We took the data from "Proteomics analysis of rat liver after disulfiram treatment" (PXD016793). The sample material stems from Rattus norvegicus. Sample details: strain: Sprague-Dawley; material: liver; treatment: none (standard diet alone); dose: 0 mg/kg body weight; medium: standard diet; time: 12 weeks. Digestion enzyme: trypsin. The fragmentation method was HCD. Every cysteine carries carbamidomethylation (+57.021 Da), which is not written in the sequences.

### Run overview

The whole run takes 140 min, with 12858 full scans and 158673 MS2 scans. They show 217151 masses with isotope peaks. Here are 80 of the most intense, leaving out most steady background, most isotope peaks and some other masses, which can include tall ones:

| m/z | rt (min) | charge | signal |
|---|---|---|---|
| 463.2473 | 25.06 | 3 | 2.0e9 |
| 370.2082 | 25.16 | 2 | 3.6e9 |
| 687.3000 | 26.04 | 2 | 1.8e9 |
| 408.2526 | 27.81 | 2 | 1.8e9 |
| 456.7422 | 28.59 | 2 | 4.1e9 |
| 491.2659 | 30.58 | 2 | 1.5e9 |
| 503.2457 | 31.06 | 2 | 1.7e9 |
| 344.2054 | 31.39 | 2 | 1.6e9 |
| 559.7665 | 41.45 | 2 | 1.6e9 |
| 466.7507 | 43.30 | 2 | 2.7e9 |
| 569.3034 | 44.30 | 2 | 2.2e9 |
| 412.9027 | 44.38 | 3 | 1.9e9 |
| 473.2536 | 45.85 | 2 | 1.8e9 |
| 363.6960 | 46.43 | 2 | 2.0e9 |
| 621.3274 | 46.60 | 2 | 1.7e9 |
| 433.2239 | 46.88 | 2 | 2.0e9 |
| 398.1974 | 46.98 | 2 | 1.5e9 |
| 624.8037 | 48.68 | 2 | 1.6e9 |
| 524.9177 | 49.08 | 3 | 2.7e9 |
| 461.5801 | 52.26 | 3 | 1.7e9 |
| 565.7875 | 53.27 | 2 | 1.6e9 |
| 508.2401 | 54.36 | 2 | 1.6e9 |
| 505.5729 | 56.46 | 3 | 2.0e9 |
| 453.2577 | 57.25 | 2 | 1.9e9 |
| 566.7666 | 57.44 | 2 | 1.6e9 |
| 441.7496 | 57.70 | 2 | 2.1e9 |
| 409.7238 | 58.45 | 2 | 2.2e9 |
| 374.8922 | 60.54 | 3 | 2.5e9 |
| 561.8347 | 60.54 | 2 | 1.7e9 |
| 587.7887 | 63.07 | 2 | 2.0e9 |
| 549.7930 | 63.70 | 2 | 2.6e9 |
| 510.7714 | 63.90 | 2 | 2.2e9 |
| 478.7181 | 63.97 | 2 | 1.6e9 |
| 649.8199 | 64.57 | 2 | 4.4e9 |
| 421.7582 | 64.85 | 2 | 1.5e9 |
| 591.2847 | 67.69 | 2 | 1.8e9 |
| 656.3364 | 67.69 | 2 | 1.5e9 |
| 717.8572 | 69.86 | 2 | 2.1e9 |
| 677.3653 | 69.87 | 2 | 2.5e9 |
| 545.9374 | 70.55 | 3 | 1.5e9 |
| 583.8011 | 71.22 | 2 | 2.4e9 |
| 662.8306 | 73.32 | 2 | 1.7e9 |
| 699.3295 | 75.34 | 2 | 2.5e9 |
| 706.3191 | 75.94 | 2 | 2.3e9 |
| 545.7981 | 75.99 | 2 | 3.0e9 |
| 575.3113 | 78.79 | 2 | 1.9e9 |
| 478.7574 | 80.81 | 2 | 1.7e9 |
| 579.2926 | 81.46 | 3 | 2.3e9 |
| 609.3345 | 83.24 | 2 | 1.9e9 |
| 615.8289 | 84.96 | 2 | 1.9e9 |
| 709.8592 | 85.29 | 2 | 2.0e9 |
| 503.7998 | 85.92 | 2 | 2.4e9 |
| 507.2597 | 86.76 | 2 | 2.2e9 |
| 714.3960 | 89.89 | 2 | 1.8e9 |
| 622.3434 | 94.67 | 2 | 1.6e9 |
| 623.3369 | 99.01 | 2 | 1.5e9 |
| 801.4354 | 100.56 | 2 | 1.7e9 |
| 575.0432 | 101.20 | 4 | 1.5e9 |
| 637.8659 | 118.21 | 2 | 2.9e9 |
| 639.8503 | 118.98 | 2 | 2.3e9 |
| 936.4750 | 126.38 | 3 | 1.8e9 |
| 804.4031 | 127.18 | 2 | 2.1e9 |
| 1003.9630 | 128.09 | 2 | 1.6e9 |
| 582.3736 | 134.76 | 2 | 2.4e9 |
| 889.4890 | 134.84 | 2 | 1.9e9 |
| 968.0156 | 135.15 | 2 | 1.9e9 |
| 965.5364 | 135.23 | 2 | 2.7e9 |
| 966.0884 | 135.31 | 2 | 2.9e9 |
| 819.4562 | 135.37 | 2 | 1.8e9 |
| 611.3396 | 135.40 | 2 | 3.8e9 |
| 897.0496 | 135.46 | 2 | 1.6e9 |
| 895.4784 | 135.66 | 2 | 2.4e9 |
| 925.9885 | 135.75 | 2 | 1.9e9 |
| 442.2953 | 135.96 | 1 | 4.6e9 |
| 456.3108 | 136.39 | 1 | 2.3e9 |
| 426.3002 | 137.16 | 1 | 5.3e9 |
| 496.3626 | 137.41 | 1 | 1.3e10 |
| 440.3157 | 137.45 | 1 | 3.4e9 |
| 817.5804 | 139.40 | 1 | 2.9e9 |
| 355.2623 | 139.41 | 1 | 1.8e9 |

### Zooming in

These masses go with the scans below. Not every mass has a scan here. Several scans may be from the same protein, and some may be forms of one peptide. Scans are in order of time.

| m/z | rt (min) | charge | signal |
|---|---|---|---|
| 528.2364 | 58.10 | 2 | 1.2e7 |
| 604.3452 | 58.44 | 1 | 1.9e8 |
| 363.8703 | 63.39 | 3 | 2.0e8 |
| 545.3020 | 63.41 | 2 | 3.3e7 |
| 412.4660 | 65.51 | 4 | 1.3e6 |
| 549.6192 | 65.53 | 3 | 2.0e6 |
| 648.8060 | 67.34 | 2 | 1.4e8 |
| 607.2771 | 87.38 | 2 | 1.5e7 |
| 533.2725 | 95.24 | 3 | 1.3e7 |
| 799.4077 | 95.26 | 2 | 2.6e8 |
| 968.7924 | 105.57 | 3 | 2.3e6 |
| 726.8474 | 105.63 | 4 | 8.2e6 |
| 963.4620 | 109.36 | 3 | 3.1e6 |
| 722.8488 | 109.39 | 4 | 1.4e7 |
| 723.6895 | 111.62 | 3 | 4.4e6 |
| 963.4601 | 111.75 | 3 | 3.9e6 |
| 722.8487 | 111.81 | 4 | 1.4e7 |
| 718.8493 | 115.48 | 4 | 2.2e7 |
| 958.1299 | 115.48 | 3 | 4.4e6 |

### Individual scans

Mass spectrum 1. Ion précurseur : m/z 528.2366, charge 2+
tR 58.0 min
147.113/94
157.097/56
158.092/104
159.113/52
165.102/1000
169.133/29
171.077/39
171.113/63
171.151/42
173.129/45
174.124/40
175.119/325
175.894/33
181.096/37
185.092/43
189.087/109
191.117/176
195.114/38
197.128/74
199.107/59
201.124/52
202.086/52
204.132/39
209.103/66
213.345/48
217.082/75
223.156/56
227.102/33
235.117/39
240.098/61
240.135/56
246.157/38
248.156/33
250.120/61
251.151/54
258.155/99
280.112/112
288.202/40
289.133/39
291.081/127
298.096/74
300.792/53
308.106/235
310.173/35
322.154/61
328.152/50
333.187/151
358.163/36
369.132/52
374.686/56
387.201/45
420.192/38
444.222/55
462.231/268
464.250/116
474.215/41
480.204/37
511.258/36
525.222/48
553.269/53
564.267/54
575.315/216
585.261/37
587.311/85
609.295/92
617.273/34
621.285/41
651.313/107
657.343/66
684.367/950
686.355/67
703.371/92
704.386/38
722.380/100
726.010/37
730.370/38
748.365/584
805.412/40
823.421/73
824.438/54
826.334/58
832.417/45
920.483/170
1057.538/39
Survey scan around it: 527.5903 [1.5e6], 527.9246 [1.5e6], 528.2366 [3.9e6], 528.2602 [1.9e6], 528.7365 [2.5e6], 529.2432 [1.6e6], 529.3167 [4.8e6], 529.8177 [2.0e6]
Interpretation: FCPSIEM(ox)R
Certainty: 95%
Source protein: Urocanate hydratase (Uroc1, D3ZIC2)
Ion assignments:
  175.119 y1 +R
  322.154 y2 +M(ox)
  651.313 y5 +SIE
  748.365 y6 +P
  374.686 y6²⁺
  308.106 b2 +FC
  158.092 y1-NH3
  258.155 y2-CH4SO
  387.201 y3-CH4SO
  587.311 y5-CH4SO
  684.367 y6-CH4SO
  280.112 a2
Likely interfering peptide: SEKEFQEQLESAR (3+), giving b2 217.082, y2 246.157, y3 333.187, y4 462.231, b4 474.215, y5 575.315, b5 621.285, y6 703.371, y7 832.417

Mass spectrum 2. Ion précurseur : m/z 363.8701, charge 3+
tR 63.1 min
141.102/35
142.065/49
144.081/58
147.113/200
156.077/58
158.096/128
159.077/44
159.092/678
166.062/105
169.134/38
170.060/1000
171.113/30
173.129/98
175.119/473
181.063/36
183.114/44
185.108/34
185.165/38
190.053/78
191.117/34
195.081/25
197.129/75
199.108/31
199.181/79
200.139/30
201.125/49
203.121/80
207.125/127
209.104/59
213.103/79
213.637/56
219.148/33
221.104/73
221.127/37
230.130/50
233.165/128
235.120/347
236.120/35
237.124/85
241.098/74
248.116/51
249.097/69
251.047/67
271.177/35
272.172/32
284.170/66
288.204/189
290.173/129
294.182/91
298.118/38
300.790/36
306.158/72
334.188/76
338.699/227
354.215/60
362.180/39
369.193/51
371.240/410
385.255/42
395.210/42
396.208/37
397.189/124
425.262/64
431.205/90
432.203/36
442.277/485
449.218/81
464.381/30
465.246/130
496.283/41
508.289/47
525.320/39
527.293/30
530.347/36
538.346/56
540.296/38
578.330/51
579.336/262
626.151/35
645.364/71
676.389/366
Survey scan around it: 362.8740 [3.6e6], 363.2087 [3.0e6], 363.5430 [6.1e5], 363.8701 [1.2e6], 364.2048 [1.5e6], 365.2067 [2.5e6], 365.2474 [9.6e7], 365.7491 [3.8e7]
Interpretation: WAGVPHAPVR
Certainty: 99%
Source protein: Urocanate hydratase (Uroc1, D3ZIC2)
Ion assignments:
  175.119 y1 +R
  371.240 y3 +PV
  442.277 y4 +A
  579.336 y5 +H
  290.173 y5²⁺
  676.389 y6 +P
  338.699 y6²⁺
  354.215 y3-NH3
  396.208 b4-H2O
  230.130 a2
  306.158 int PHA
  334.188 int VPH
  159.092 W immonium

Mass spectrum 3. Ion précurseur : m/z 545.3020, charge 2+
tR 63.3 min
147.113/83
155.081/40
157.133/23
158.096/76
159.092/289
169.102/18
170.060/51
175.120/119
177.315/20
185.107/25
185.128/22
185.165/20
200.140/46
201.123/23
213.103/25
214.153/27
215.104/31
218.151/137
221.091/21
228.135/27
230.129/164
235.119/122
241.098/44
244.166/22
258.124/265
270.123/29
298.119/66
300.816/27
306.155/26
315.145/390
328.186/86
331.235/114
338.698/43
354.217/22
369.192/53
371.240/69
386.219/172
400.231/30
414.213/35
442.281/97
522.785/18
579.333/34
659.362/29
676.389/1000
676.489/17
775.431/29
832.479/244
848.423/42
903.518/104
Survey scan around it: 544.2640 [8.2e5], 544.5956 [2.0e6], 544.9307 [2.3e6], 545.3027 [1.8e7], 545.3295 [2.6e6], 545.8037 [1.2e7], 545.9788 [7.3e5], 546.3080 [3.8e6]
Same neutral mass as scan 2, at another charge and at about the same time. Recurring here: scan 2's y1, y3, y4, y5, y6 and y6²⁺.
Interpretation: WAGVPHAPVR
Certainty: 99%
Source protein: Urocanate hydratase (Uroc1, D3ZIC2)
Ion assignments:
  175.120 y1 +R
  371.240 y3 +PV
  442.281 y4 +A
  579.333 y5 +H
  676.389 y6 +P
  338.698 y6²⁺
  832.479 y8 +GV
  903.518 y9 +A
  258.124 b2 +WA
  315.145 b3 +G
  414.213 b4 +V
  354.217 y3-NH3
  659.362 y6-NH3
  230.129 a2
  386.219 a4
  228.135 int AGV
  235.119 int PH
  306.155 int PHA
  159.092 W immonium

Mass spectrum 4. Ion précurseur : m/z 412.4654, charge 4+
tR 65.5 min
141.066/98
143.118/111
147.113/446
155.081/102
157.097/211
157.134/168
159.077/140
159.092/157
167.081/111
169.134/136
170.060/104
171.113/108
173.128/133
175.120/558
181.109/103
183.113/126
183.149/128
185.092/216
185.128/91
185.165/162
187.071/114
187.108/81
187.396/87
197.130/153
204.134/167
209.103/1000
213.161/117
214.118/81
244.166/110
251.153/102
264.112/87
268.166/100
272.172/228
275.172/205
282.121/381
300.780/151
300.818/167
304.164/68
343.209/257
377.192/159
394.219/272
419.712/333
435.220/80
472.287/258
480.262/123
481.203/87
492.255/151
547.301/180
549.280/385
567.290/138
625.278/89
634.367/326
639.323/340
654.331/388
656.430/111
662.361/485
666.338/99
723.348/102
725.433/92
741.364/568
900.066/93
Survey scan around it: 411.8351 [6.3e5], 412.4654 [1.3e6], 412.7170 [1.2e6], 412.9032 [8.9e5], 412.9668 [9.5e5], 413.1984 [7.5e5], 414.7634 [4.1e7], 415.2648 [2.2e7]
Interpretation: SGHPLGLFPSSSHAPR
Certainty: 99%
Source protein: Urocanate hydratase (Uroc1, D3ZIC2)
Ion assignments:
  175.120 y1 +R
  272.172 y2 +P
  343.209 y3 +A
  480.262 y4 +H
  654.331 y6 +SS
  741.364 y7 +S
  419.712 y8²⁺ +P
  282.121 b3 +SGH
  492.255 b5 +PL
  549.280 b6 +G
  662.361 b7 +L
  723.348 y7-H2O
  264.112 b3-H2O
  634.367 a7
  268.166 int PLG

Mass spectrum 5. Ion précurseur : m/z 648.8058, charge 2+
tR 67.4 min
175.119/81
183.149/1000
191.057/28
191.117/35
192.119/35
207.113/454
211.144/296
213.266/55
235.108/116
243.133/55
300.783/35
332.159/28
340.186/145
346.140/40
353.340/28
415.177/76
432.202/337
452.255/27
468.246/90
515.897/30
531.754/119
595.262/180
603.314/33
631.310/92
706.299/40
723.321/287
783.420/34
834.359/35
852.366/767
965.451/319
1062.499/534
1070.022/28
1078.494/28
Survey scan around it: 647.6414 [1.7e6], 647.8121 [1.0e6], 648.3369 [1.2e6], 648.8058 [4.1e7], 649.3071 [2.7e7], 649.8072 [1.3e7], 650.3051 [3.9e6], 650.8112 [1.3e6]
Interpretation: AYPIEQYPCR
Certainty: 99%
Source protein: Urocanate hydratase (Uroc1, D3ZIC2)
Ion assignments:
  175.119 y1 +R
  432.202 y3 +PC
  595.262 y4 +Y
  723.321 y5 +Q
  852.366 y6 +E
  965.451 y7 +I
  1062.499 y8 +P
  531.754 y8²⁺
  235.108 b2 +AY
  332.159 b3 +P
  415.177 y3-NH3
  706.299 y5-NH3
  834.359 y6-H2O
  207.113 a2
  183.149 int PI-CO
  211.144 int PI
  243.133 int IE
  340.186 int PIE
  468.246 int PIEQ
  631.310 int PIEQY

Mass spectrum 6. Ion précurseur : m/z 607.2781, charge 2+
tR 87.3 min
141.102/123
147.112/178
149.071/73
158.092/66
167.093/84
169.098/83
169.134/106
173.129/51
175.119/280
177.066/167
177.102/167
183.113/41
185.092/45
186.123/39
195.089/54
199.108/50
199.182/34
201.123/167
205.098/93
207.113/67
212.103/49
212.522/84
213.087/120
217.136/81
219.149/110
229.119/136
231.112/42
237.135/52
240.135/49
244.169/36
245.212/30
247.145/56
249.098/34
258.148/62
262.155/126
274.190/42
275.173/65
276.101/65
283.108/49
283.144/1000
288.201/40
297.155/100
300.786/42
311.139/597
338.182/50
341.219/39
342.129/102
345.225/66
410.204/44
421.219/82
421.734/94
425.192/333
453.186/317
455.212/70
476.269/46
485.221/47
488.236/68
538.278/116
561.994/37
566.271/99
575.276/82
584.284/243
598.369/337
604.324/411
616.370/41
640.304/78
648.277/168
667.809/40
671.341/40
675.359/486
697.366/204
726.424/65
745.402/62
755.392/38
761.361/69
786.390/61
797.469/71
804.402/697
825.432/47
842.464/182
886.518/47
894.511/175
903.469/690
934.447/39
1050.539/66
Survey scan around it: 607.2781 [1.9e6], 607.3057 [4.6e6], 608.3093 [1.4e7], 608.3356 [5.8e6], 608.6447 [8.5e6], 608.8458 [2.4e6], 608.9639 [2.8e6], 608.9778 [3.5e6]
Interpretation: (pyro)-QFGHIYM(ox)YR
Certainty: 90%
Source protein: Urocanate hydratase (Uroc1, D3ZIC2)
Ion assignments:
  175.119 y1 +R
  338.182 y2 +Y
  485.221 y3 +M(ox)
  648.277 y4 +Y
  761.361 y5 +I
  453.186 b4
  566.271 b5 +I
  158.092 y1-NH3
  421.219 y3-CH4SO
  584.284 y4-CH4SO
  697.366 y5-CH4SO
  231.112 a2
  425.192 a4
  538.278 a5
  575.276 precursor-CH4SO²⁺
Likely interfering peptide: YFVEAGAMAVR (2+), giving b2 311.139, y3 345.225, b3 410.204, y6 604.324, y7 675.359, y8 804.402, y9 903.469, y10 1050.539

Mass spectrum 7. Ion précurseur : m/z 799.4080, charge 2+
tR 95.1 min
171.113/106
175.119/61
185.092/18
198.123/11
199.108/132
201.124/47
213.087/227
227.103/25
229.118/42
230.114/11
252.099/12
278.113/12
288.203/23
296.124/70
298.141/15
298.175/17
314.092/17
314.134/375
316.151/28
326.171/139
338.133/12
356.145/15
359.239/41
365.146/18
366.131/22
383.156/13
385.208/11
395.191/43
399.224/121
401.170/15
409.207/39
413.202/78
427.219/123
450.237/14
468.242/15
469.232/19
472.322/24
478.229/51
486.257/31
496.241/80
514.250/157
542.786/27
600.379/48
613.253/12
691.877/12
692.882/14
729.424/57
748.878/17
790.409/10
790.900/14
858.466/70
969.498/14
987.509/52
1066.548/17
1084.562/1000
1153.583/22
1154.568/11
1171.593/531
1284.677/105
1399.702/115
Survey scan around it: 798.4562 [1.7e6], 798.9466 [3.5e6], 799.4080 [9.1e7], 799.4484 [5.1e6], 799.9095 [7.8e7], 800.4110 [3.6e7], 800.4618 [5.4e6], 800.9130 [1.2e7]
Interpretation: TPDLSPEEEQLALR
Certainty: 99%
Source protein: Urocanate hydratase (Uroc1, D3ZIC2)
Ion assignments:
  175.119 y1 +R
  288.203 y2 +L
  359.239 y3 +A
  472.322 y4 +L
  600.379 y5 +Q
  729.424 y6 +E
  858.466 y7 +E
  987.509 y8 +E
  1084.562 y9 +P
  542.786 y9²⁺
  1171.593 y10 +S
  1284.677 y11 +L
  1399.702 y12 +D
  748.878 y13²⁺ +P
  199.108 b2 +TP
  314.134 b3 +D
  427.219 b4 +L
  514.250 b5 +S
  969.498 y8-H2O
  1066.548 y9-H2O
  1153.583 y10-H2O
  1154.568 y10-NH3
  296.124 b3-H2O
  409.207 b4-H2O
  496.241 b5-H2O
  171.113 a2
  399.224 a4
  486.257 a5
  790.900 precursor-NH3²⁺
  185.092 int SP
  201.124 int LS
  213.087 int PD
  227.103 int PE
  229.118 int DL
  298.141 int DLS-H2O
  298.175 int LSP
  316.151 int DLS
  326.171 int PDL
  338.133 int PEE-H2O
  356.145 int PEE
  413.202 int PDLS

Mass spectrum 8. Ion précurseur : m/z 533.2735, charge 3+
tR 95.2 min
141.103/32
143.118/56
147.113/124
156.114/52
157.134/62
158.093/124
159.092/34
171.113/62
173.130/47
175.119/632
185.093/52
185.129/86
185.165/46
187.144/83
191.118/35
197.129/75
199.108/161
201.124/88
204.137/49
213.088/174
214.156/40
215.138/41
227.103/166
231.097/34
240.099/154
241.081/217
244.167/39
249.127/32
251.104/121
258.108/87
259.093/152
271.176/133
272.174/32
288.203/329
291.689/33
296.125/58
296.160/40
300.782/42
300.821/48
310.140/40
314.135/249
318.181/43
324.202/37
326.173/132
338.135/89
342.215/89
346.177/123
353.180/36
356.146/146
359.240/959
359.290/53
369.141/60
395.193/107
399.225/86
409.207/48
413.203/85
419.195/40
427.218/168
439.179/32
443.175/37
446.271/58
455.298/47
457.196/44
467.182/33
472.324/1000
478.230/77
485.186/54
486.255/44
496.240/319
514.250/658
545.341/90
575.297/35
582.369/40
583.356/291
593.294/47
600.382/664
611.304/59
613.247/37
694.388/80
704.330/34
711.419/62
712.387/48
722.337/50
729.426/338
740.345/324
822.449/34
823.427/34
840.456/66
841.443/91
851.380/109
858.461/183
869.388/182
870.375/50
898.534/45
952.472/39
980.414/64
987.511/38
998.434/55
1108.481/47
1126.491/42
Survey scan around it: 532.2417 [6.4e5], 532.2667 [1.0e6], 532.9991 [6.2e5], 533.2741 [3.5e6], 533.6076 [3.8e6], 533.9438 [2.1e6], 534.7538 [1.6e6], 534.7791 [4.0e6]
The same neutral mass as scan 7, in a different charge state and at about the same time. Recurring here: that scan's y1, y2, y3, y4, y5, y6, y7 and y8.
Interpretation: TPDLSPEEEQLALR
Certainty: 95%
Source protein: Urocanate hydratase (Uroc1, D3ZIC2)
Ion assignments:
  175.119 y1 +R
  288.203 y2 +L
  359.240 y3 +A
  472.324 y4 +L
  600.382 y5 +Q
  729.426 y6 +E
  858.461 y7 +E
  987.511 y8 +E
  199.108 b2 +TP
  314.135 b3 +D
  427.218 b4 +L
  514.250 b5 +S
  611.304 b6 +P
  740.345 b7 +E
  869.388 b8 +E
  998.434 b9 +E
  1126.491 b10 +Q
  158.093 y1-NH3
  271.176 y2-NH3
  342.215 y3-NH3
  455.298 y4-NH3
  583.356 y5-NH3
  711.419 y6-H2O
  840.456 y7-H2O
  841.443 y7-NH3
  296.125 b3-H2O
  409.207 b4-H2O
  496.240 b5-H2O
  593.294 b6-H2O
  722.337 b7-H2O
  851.380 b8-H2O
  980.414 b9-H2O
  1108.481 b10-H2O
  171.113 a2
  399.225 a4
  486.255 a5
  157.134 int LA-CO
  173.130 int LS-CO
  185.093 int SP
  185.129 int LA
  201.124 int LS
  213.088 int PD
  227.103 int PE
  231.097 int EE-CO
  240.099 int EQ-H2O
  241.081 int EE-H2O
  258.108 int EQ
  259.093 int EE
  326.173 int PDL
  338.135 int PEE-H2O
  356.146 int PEE
  413.203 int PDLS
  443.175 int SPEE
  485.186 int PEEE
  613.247 int PEEEQ

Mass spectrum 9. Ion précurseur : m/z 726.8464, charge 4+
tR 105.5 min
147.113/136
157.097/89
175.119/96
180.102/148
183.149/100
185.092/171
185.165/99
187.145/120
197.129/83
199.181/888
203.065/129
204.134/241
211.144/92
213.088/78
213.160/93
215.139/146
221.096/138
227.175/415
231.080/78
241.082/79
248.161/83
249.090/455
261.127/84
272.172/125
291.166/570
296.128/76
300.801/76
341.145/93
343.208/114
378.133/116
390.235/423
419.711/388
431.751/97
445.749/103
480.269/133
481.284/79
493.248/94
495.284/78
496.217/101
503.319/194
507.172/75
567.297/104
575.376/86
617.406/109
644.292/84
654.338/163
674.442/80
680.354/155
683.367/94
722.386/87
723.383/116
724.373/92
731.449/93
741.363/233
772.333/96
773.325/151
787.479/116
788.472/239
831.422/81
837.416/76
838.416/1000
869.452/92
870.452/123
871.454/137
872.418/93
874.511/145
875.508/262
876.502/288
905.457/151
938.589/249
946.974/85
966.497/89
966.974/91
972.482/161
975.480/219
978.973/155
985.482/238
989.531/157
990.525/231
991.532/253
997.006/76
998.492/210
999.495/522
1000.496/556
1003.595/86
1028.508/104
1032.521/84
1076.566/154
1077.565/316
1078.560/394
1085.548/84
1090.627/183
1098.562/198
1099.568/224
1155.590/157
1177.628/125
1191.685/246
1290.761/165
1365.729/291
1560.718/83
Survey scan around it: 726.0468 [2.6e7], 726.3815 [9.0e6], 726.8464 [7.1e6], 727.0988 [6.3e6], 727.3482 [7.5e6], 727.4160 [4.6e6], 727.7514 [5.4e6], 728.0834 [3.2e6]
Compared with scan 4, the neutral mass is about 1257.52 Da heavier. Recurring here: that scan's y1, y2, y3, y4, y6, y7 and y8²⁺.
Interpretation: M(ox)TEEQTLVM(ox)YSGHPLGLFPSSSHAPR
Certainty: 99%
Source protein: Urocanate hydratase (Uroc1, D3ZIC2)
Ion assignments:
  175.119 y1 +R
  272.172 y2 +P
  343.208 y3 +A
  480.269 y4 +H
  567.297 y5 +S
  654.338 y6 +S
  741.363 y7 +S
  838.416 y8 +P
  419.711 y8²⁺
  985.482 y9 +F
  493.248 y9²⁺
  1098.562 y10 +L
  1155.590 y11 +G
  1365.729 y13 +PL
  683.367 y13²⁺
  905.457 y17²⁺
  978.973 y18²⁺ +M(ox)
  1028.508 y19²⁺ +V
  249.090 b2 +M(ox)T
  378.133 b3 +E
  507.172 b4 +E
  946.974 y18-CH4SO²⁺
  185.092 b2-CH4SO
  231.080 b2-H2O
  221.096 a2
  496.217 int PSSSH
  1099.568 y10+i

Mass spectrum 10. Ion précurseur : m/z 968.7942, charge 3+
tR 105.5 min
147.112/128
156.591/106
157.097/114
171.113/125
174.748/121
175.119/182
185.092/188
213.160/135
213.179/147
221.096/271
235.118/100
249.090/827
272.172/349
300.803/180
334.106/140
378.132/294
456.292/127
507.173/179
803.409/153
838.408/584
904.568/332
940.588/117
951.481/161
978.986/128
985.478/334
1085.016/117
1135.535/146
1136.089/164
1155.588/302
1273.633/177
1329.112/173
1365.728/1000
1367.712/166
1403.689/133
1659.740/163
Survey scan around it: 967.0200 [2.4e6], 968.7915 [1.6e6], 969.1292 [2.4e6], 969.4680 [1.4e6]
The same neutral mass as scan 9, at another charge and at about the same time. Recurring here: that scan's b4, y1, y2, y8, y9, y11, y13 and y18²⁺.
Interpretation: M(ox)TEEQTLVM(ox)YSGHPLGLFPSSSHAPR
Certainty: 90%
Source protein: Urocanate hydratase (Uroc1, D3ZIC2)
Ion assignments:
  175.119 y1 +R
  272.172 y2 +P
  838.408 y8
  985.478 y9 +F
  1155.588 y11 +GL
  1365.728 y13 +PL
  978.986 y18²⁺
  249.090 b2 +M(ox)T
  378.132 b3 +E
  507.173 b4 +E
  185.092 b2-CH4SO
  221.096 a2
  171.113 int LG
  213.160 int LV
  235.118 int HP

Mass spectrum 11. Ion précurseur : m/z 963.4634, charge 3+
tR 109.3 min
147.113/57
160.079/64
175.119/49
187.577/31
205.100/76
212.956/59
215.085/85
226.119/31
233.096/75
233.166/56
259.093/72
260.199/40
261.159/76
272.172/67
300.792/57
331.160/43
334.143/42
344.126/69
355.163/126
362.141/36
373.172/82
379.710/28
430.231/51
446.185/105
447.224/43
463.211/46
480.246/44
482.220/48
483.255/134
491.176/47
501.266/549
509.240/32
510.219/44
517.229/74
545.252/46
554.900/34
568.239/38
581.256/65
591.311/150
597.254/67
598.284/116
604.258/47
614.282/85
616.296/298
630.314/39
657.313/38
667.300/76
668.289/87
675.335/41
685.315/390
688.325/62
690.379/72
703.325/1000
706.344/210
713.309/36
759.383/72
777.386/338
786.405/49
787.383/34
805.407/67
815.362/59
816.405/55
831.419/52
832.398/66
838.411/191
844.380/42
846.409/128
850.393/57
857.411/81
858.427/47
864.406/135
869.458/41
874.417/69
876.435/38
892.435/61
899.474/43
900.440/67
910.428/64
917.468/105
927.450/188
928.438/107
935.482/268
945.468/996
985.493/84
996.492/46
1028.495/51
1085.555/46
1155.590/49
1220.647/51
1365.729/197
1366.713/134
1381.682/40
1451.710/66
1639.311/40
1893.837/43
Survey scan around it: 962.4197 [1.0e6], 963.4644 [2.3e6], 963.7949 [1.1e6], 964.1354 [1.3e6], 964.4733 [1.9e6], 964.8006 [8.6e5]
Compared with scan 9, the neutral mass is about 15.99 Da lighter. Shared peaks include that scan's y1, y2, y8, y9, y11, y13 and y19²⁺. Moved by the same mass: that scan's b2 to 233.096, b3 to 362.141, b4 to 491.176.
Interpretation: MTEEQTLVM(ox)YSGHPLGLFPSSSHAPR
Certainty: 90%
Source protein: Urocanate hydratase (Uroc1, D3ZIC2)
Ion assignments:
  175.119 y1 +R
  272.172 y2 +P
  838.411 y8
  985.493 y9 +F
  1155.590 y11 +GL
  1365.729 y13 +PL
  1028.495 y19²⁺
  233.096 b2 +MT
  362.141 b3 +E
  491.176 b4 +E
  215.085 b2-H2O
  344.126 b3-H2O
  815.362 b7-H2O
  205.100 a2
  334.143 a3

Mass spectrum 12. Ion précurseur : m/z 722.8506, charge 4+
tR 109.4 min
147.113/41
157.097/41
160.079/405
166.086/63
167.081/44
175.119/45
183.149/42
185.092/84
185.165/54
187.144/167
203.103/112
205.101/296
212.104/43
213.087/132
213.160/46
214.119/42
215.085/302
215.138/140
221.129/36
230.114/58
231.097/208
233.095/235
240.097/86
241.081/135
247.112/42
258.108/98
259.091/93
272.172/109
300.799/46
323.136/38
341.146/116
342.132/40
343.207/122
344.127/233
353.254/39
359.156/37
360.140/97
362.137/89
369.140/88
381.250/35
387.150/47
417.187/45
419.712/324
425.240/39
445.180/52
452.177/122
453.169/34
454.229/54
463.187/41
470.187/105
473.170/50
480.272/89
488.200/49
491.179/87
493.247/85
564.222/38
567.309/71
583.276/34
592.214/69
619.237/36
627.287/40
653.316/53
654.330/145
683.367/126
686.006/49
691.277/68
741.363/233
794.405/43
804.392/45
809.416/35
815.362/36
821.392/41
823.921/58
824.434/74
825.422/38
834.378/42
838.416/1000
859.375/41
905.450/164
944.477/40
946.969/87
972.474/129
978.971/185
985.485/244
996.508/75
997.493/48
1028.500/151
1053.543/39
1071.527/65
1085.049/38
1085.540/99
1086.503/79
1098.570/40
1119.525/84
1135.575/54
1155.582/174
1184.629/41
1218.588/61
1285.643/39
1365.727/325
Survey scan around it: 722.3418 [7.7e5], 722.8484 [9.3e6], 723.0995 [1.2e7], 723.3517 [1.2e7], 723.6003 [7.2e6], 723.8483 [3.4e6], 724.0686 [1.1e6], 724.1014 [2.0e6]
Same neutral mass as scan 11, at another charge and at about the same time. Shared peaks include scan 11's b4, y1, y2, y8, y9, y11, y13 and y19²⁺.
Interpretation: MTEEQTLVM(ox)YSGHPLGLFPSSSHAPR
Certainty: 99%
Source protein: Urocanate hydratase (Uroc1, D3ZIC2)
Ion assignments:
  175.119 y1 +R
  272.172 y2 +P
  343.207 y3 +A
  480.272 y4 +H
  654.330 y6 +SS
  741.363 y7 +S
  838.416 y8 +P
  419.712 y8²⁺
  985.485 y9 +F
  493.247 y9²⁺
  1098.570 y10 +L
  1155.582 y11 +G
  1365.727 y13 +PL
  683.367 y13²⁺
  823.921 y16²⁺ +SGH
  905.450 y17²⁺ +Y
  978.971 y18²⁺ +M(ox)
  1028.500 y19²⁺ +V
  686.006 y19³⁺
  1085.049 y20²⁺ +L
  1135.575 y21²⁺ +T
  233.095 b2 +MT
  362.137 b3 +E
  491.179 b4 +E
  619.237 b5 +Q
  821.392 y8-NH3
  946.969 y18-CH4SO²⁺
  996.508 y19-CH4SO²⁺
  215.085 b2-H2O
  344.127 b3-H2O
  473.170 b4-H2O
  815.362 b7-H2O
  205.101 a2
  463.187 a4
  157.097 int PS-CO
  167.081 int PS-H2O
  185.092 int PS
  185.165 int LV-CO
  187.144 int TL-CO
  203.103 int TE-CO
  212.104 int QT-H2O
  213.087 int TE-H2O
  213.160 int LV
  215.138 int TL
  230.114 int QT
  231.097 int TE
  240.097 int EQ-H2O
  241.081 int EE-H2O
  247.112 int VM(ox)
  258.108 int EQ
  259.091 int EE
  341.146 int EQT-H2O
  342.132 int TEE-H2O
  359.156 int EQT
  360.140 int TEE
  369.140 int EEQ-H2O
  381.250 int PLGL
  387.150 int EEQ
  445.180 int YSGH
  488.200 int TEEQ

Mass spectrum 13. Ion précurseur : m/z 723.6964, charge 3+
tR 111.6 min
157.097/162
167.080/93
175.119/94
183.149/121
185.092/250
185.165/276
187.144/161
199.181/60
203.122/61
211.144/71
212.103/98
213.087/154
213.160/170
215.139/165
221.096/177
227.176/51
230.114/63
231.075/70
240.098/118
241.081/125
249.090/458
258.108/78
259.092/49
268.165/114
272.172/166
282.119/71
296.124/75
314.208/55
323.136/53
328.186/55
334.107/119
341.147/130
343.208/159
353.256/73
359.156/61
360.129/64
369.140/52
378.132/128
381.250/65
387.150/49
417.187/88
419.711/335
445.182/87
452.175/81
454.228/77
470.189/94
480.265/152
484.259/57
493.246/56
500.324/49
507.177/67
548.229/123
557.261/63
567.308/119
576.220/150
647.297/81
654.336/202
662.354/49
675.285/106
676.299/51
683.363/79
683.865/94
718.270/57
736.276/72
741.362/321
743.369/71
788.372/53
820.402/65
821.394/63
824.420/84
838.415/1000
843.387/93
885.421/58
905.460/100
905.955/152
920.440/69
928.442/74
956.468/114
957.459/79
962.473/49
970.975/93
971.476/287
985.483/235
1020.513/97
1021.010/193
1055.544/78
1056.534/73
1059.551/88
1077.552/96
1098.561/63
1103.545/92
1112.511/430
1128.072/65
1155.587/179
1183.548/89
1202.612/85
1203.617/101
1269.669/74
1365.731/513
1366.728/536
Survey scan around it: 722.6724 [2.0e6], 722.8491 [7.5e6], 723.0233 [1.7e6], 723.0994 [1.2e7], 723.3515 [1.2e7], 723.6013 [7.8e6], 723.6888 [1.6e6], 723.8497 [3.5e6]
Against scan 11, the neutral mass is about 719.30 Da lighter. The peaks in common include scan 11's y1, y2, y8, y9, y11 and y13.
Interpretation: LVM(ox)YSGHPLGLFPSSSHAPR
Certainty: 90%
Source protein: Urocanate hydratase (Uroc1, D3ZIC2)
Ion assignments:
  175.119 y1 +R
  272.172 y2 +P
  343.208 y3 +A
  480.265 y4 +H
  654.336 y6 +SS
  741.362 y7 +S
  838.415 y8 +P
  419.711 y8²⁺
  985.483 y9 +F
  493.246 y9²⁺
  1098.561 y10 +L
  1155.587 y11 +G
  1365.731 y13 +PL
  683.363 y13²⁺
  905.460 y17²⁺
  213.160 b2 +LV
  820.402 y8-H2O
  821.394 y8-NH3
  185.165 a2
  268.165 int PLG
  282.119 int SGH
  359.156 int PSSS
  381.250 int PLGL
  445.182 int YSGH
  683.865 y13²⁺+i
  905.955 y17²⁺+i
  1366.728 y13+i

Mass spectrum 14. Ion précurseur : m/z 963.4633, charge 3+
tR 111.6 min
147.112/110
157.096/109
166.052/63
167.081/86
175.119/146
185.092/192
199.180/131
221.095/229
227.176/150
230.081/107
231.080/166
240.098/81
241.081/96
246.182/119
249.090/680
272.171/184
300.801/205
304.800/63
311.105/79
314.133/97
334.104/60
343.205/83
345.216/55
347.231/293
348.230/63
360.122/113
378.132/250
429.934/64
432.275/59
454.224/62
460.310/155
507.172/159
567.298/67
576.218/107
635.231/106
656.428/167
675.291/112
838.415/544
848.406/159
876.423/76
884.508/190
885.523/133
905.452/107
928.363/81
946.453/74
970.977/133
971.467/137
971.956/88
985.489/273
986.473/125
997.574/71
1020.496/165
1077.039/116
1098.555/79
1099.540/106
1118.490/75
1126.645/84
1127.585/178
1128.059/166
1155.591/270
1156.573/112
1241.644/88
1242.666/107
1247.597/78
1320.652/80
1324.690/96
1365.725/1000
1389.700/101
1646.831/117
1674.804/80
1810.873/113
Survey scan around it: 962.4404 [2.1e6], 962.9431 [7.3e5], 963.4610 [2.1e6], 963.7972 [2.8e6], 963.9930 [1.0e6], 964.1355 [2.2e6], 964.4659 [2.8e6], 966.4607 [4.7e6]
Same precursor as scan 11, but 2 min later. A modification may sit on another residue here, which would move the fragments between the two sites. The peaks in common include that scan's y1, y2, y8, y9, y11 and y13.
Interpretation: M(ox)TEEQTLVMYSGHPLGLFPSSSHAPR
Certainty: 99%
Source protein: Urocanate hydratase (Uroc1, D3ZIC2)
Ion assignments:
  175.119 y1 +R
  272.171 y2 +P
  343.205 y3 +A
  567.298 y5 +SH
  838.415 y8 +PSS
  985.489 y9 +F
  1098.555 y10 +L
  1155.591 y11 +G
  1365.725 y13 +PL
  1646.831 y16 +SGH
  905.452 y17²⁺ +Y
  970.977 y18²⁺ +M
  1020.496 y19²⁺ +V
  1077.039 y20²⁺ +L
  1127.585 y21²⁺ +T
  1320.652 y24²⁺ +EEQ
  249.090 b2 +M(ox)T
  378.132 b3 +E
  507.172 b4 +E
  635.231 b5 +Q
  1247.597 y23-NH3²⁺
  185.092 b2-CH4SO
  231.080 b2-H2O
  314.133 b3-CH4SO
  360.122 b3-H2O
  221.095 a2

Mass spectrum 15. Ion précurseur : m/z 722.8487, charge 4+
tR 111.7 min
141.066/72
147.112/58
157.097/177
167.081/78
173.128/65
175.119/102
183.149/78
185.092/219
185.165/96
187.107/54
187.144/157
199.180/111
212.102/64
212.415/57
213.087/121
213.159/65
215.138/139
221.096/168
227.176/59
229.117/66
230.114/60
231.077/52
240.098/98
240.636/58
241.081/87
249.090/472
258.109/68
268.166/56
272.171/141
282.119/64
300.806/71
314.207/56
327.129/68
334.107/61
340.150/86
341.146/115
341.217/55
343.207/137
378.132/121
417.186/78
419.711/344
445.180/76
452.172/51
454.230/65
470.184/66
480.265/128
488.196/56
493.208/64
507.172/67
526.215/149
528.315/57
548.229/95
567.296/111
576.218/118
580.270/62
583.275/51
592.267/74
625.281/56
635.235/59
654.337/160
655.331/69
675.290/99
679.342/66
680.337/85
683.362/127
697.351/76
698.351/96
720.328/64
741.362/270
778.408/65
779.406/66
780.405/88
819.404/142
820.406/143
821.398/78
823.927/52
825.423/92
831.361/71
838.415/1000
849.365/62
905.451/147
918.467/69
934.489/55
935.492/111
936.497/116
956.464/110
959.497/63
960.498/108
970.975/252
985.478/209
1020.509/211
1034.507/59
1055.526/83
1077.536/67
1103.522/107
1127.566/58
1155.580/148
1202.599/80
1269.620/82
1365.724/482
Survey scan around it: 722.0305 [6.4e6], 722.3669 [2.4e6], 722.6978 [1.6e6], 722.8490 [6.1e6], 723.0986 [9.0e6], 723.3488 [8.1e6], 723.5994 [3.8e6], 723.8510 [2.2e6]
The same neutral mass as scan 14, at another charge and at about the same time. Recurring here: scan 14's y8, y9, y11, y13, y17²⁺, y18²⁺, y19²⁺ and y21²⁺.
Interpretation: M(ox)TEEQTLVMYSGHPLGLFPSSSHAPR
Certainty: 99%
Source protein: Urocanate hydratase (Uroc1, D3ZIC2)
Ion assignments:
  175.119 y1 +R
  272.171 y2 +P
  343.207 y3 +A
  480.265 y4 +H
  240.636 y4²⁺
  567.296 y5 +S
  654.337 y6 +S
  741.362 y7 +S
  838.415 y8 +P
  419.711 y8²⁺
  985.478 y9 +F
  1155.580 y11 +GL
  1365.724 y13 +PL
  683.362 y13²⁺
  780.405 y15²⁺ +GH
  823.927 y16²⁺ +S
  905.451 y17²⁺ +Y
  970.975 y18²⁺ +M
  1020.509 y19²⁺ +V
  1127.566 y21²⁺ +TL
  249.090 b2 +M(ox)T
  378.132 b3 +E
  507.172 b4 +E
  635.235 b5 +Q
  849.365 b7 +TL
  820.406 y8-H2O
  821.398 y8-NH3
  185.092 b2-CH4SO
  231.077 b2-H2O
  831.361 b7-H2O
  221.096 a2
  185.165 int LV-CO
  187.144 int TL-CO
  212.102 int QT-H2O
  213.159 int LV
  215.138 int TL
  230.114 int QT
  240.098 int EQ-H2O
  258.109 int EQ
  268.166 int PLG
  282.119 int SGH
  314.207 int TLV
  445.180 int YSGH
  488.196 int TEEQ
  528.315 int PLGLF

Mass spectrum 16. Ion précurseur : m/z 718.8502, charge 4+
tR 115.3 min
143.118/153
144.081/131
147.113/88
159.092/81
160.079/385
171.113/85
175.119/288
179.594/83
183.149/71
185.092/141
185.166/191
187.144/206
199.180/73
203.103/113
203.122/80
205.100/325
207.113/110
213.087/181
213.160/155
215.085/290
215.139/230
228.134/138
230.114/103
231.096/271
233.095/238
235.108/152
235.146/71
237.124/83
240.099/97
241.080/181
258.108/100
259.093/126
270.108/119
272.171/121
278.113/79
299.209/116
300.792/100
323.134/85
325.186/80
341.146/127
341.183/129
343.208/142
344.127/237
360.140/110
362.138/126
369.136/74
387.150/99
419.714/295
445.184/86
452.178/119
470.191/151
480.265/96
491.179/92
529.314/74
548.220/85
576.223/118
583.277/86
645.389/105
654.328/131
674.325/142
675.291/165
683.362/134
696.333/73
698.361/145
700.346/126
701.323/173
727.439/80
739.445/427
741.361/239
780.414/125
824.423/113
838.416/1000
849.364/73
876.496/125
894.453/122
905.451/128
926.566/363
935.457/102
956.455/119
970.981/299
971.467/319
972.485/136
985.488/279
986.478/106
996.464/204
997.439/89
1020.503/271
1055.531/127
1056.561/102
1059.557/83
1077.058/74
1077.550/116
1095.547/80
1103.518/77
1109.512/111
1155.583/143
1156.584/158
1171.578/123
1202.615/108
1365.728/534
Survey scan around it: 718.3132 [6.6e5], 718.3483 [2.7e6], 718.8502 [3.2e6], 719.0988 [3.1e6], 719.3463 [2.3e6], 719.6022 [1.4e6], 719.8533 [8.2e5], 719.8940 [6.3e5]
Against scan 15, the neutral mass is about 15.99 Da lighter. Shared peaks include that scan's y9, y11, y13, y13²⁺, y15²⁺, y17²⁺, y18²⁺ and y19²⁺. Shifted by that mass: that scan's b2 to 233.095, b3 to 362.138, b4 to 491.179.
Interpretation: MTEEQTLVMYSGHPLGLFPSSSHAPR
Certainty: 99%
Source protein: Urocanate hydratase (Uroc1, D3ZIC2)
Ion assignments:
  175.119 y1 +R
  272.171 y2 +P
  343.208 y3 +A
  480.265 y4 +H
  654.328 y6 +SS
  741.361 y7 +S
  838.416 y8 +P
  419.714 y8²⁺
  985.488 y9 +F
  1155.583 y11 +GL
  1365.728 y13 +PL
  683.362 y13²⁺
  780.414 y15²⁺ +GH
  905.451 y17²⁺ +YS
  970.981 y18²⁺ +M
  1020.503 y19²⁺ +V
  1077.058 y20²⁺ +L
  233.095 b2 +MT
  362.138 b3 +E
  491.179 b4 +E
  215.085 b2-H2O
  344.127 b3-H2O
  935.457 b17-H2O²⁺
  205.100 a2
  360.140 int TEE
  387.150 int EEQ
  445.184 int YSGH
  1156.584 y11+i

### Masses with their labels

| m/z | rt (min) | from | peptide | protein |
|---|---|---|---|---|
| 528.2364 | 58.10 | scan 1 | FCPSIEM(ox)R | Uroc1 |
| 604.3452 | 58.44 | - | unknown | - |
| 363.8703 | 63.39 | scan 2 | WAGVPHAPVR | Uroc1 |
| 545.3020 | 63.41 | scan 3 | WAGVPHAPVR | Uroc1 |
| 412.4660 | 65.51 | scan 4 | SGHPLGLFPSSSHAPR | Uroc1 |
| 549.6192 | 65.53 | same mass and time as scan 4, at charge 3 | SGHPLGLFPSSSHAPR | Uroc1 |
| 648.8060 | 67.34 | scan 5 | AYPIEQYPCR | Uroc1 |
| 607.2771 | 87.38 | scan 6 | (pyro)-QFGHIYM(ox)YR | Uroc1 |
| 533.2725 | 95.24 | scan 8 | TPDLSPEEEQLALR | Uroc1 |
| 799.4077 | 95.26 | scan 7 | TPDLSPEEEQLALR | Uroc1 |
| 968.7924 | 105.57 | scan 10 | M(ox)TEEQTLVM(ox)YSGHPLGLFPSSSHAPR | Uroc1 |
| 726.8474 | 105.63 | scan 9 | M(ox)TEEQTLVM(ox)YSGHPLGLFPSSSHAPR | Uroc1 |
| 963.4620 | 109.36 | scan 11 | MTEEQTLVM(ox)YSGHPLGLFPSSSHAPR | Uroc1 |
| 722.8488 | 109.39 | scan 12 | MTEEQTLVM(ox)YSGHPLGLFPSSSHAPR | Uroc1 |
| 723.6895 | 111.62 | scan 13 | LVM(ox)YSGHPLGLFPSSSHAPR | Uroc1 |
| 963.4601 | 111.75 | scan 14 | M(ox)TEEQTLVMYSGHPLGLFPSSSHAPR | Uroc1 |
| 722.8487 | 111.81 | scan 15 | M(ox)TEEQTLVMYSGHPLGLFPSSSHAPR | Uroc1 |
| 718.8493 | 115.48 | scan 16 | MTEEQTLVMYSGHPLGLFPSSSHAPR | Uroc1 |
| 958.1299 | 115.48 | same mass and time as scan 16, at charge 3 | MTEEQTLVMYSGHPLGLFPSSSHAPR | Uroc1 |

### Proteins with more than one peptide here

- Scans 1, 2, 3, 4, 5, 6, 7, 8, 9, 10, 11, 12, 13, 14, 15 and 16: 8 peptides of Urocanate hydratase (Uroc1, D3ZIC2). These scans cover residues 23-46, 70-96 and 148-173 of its 676 residues.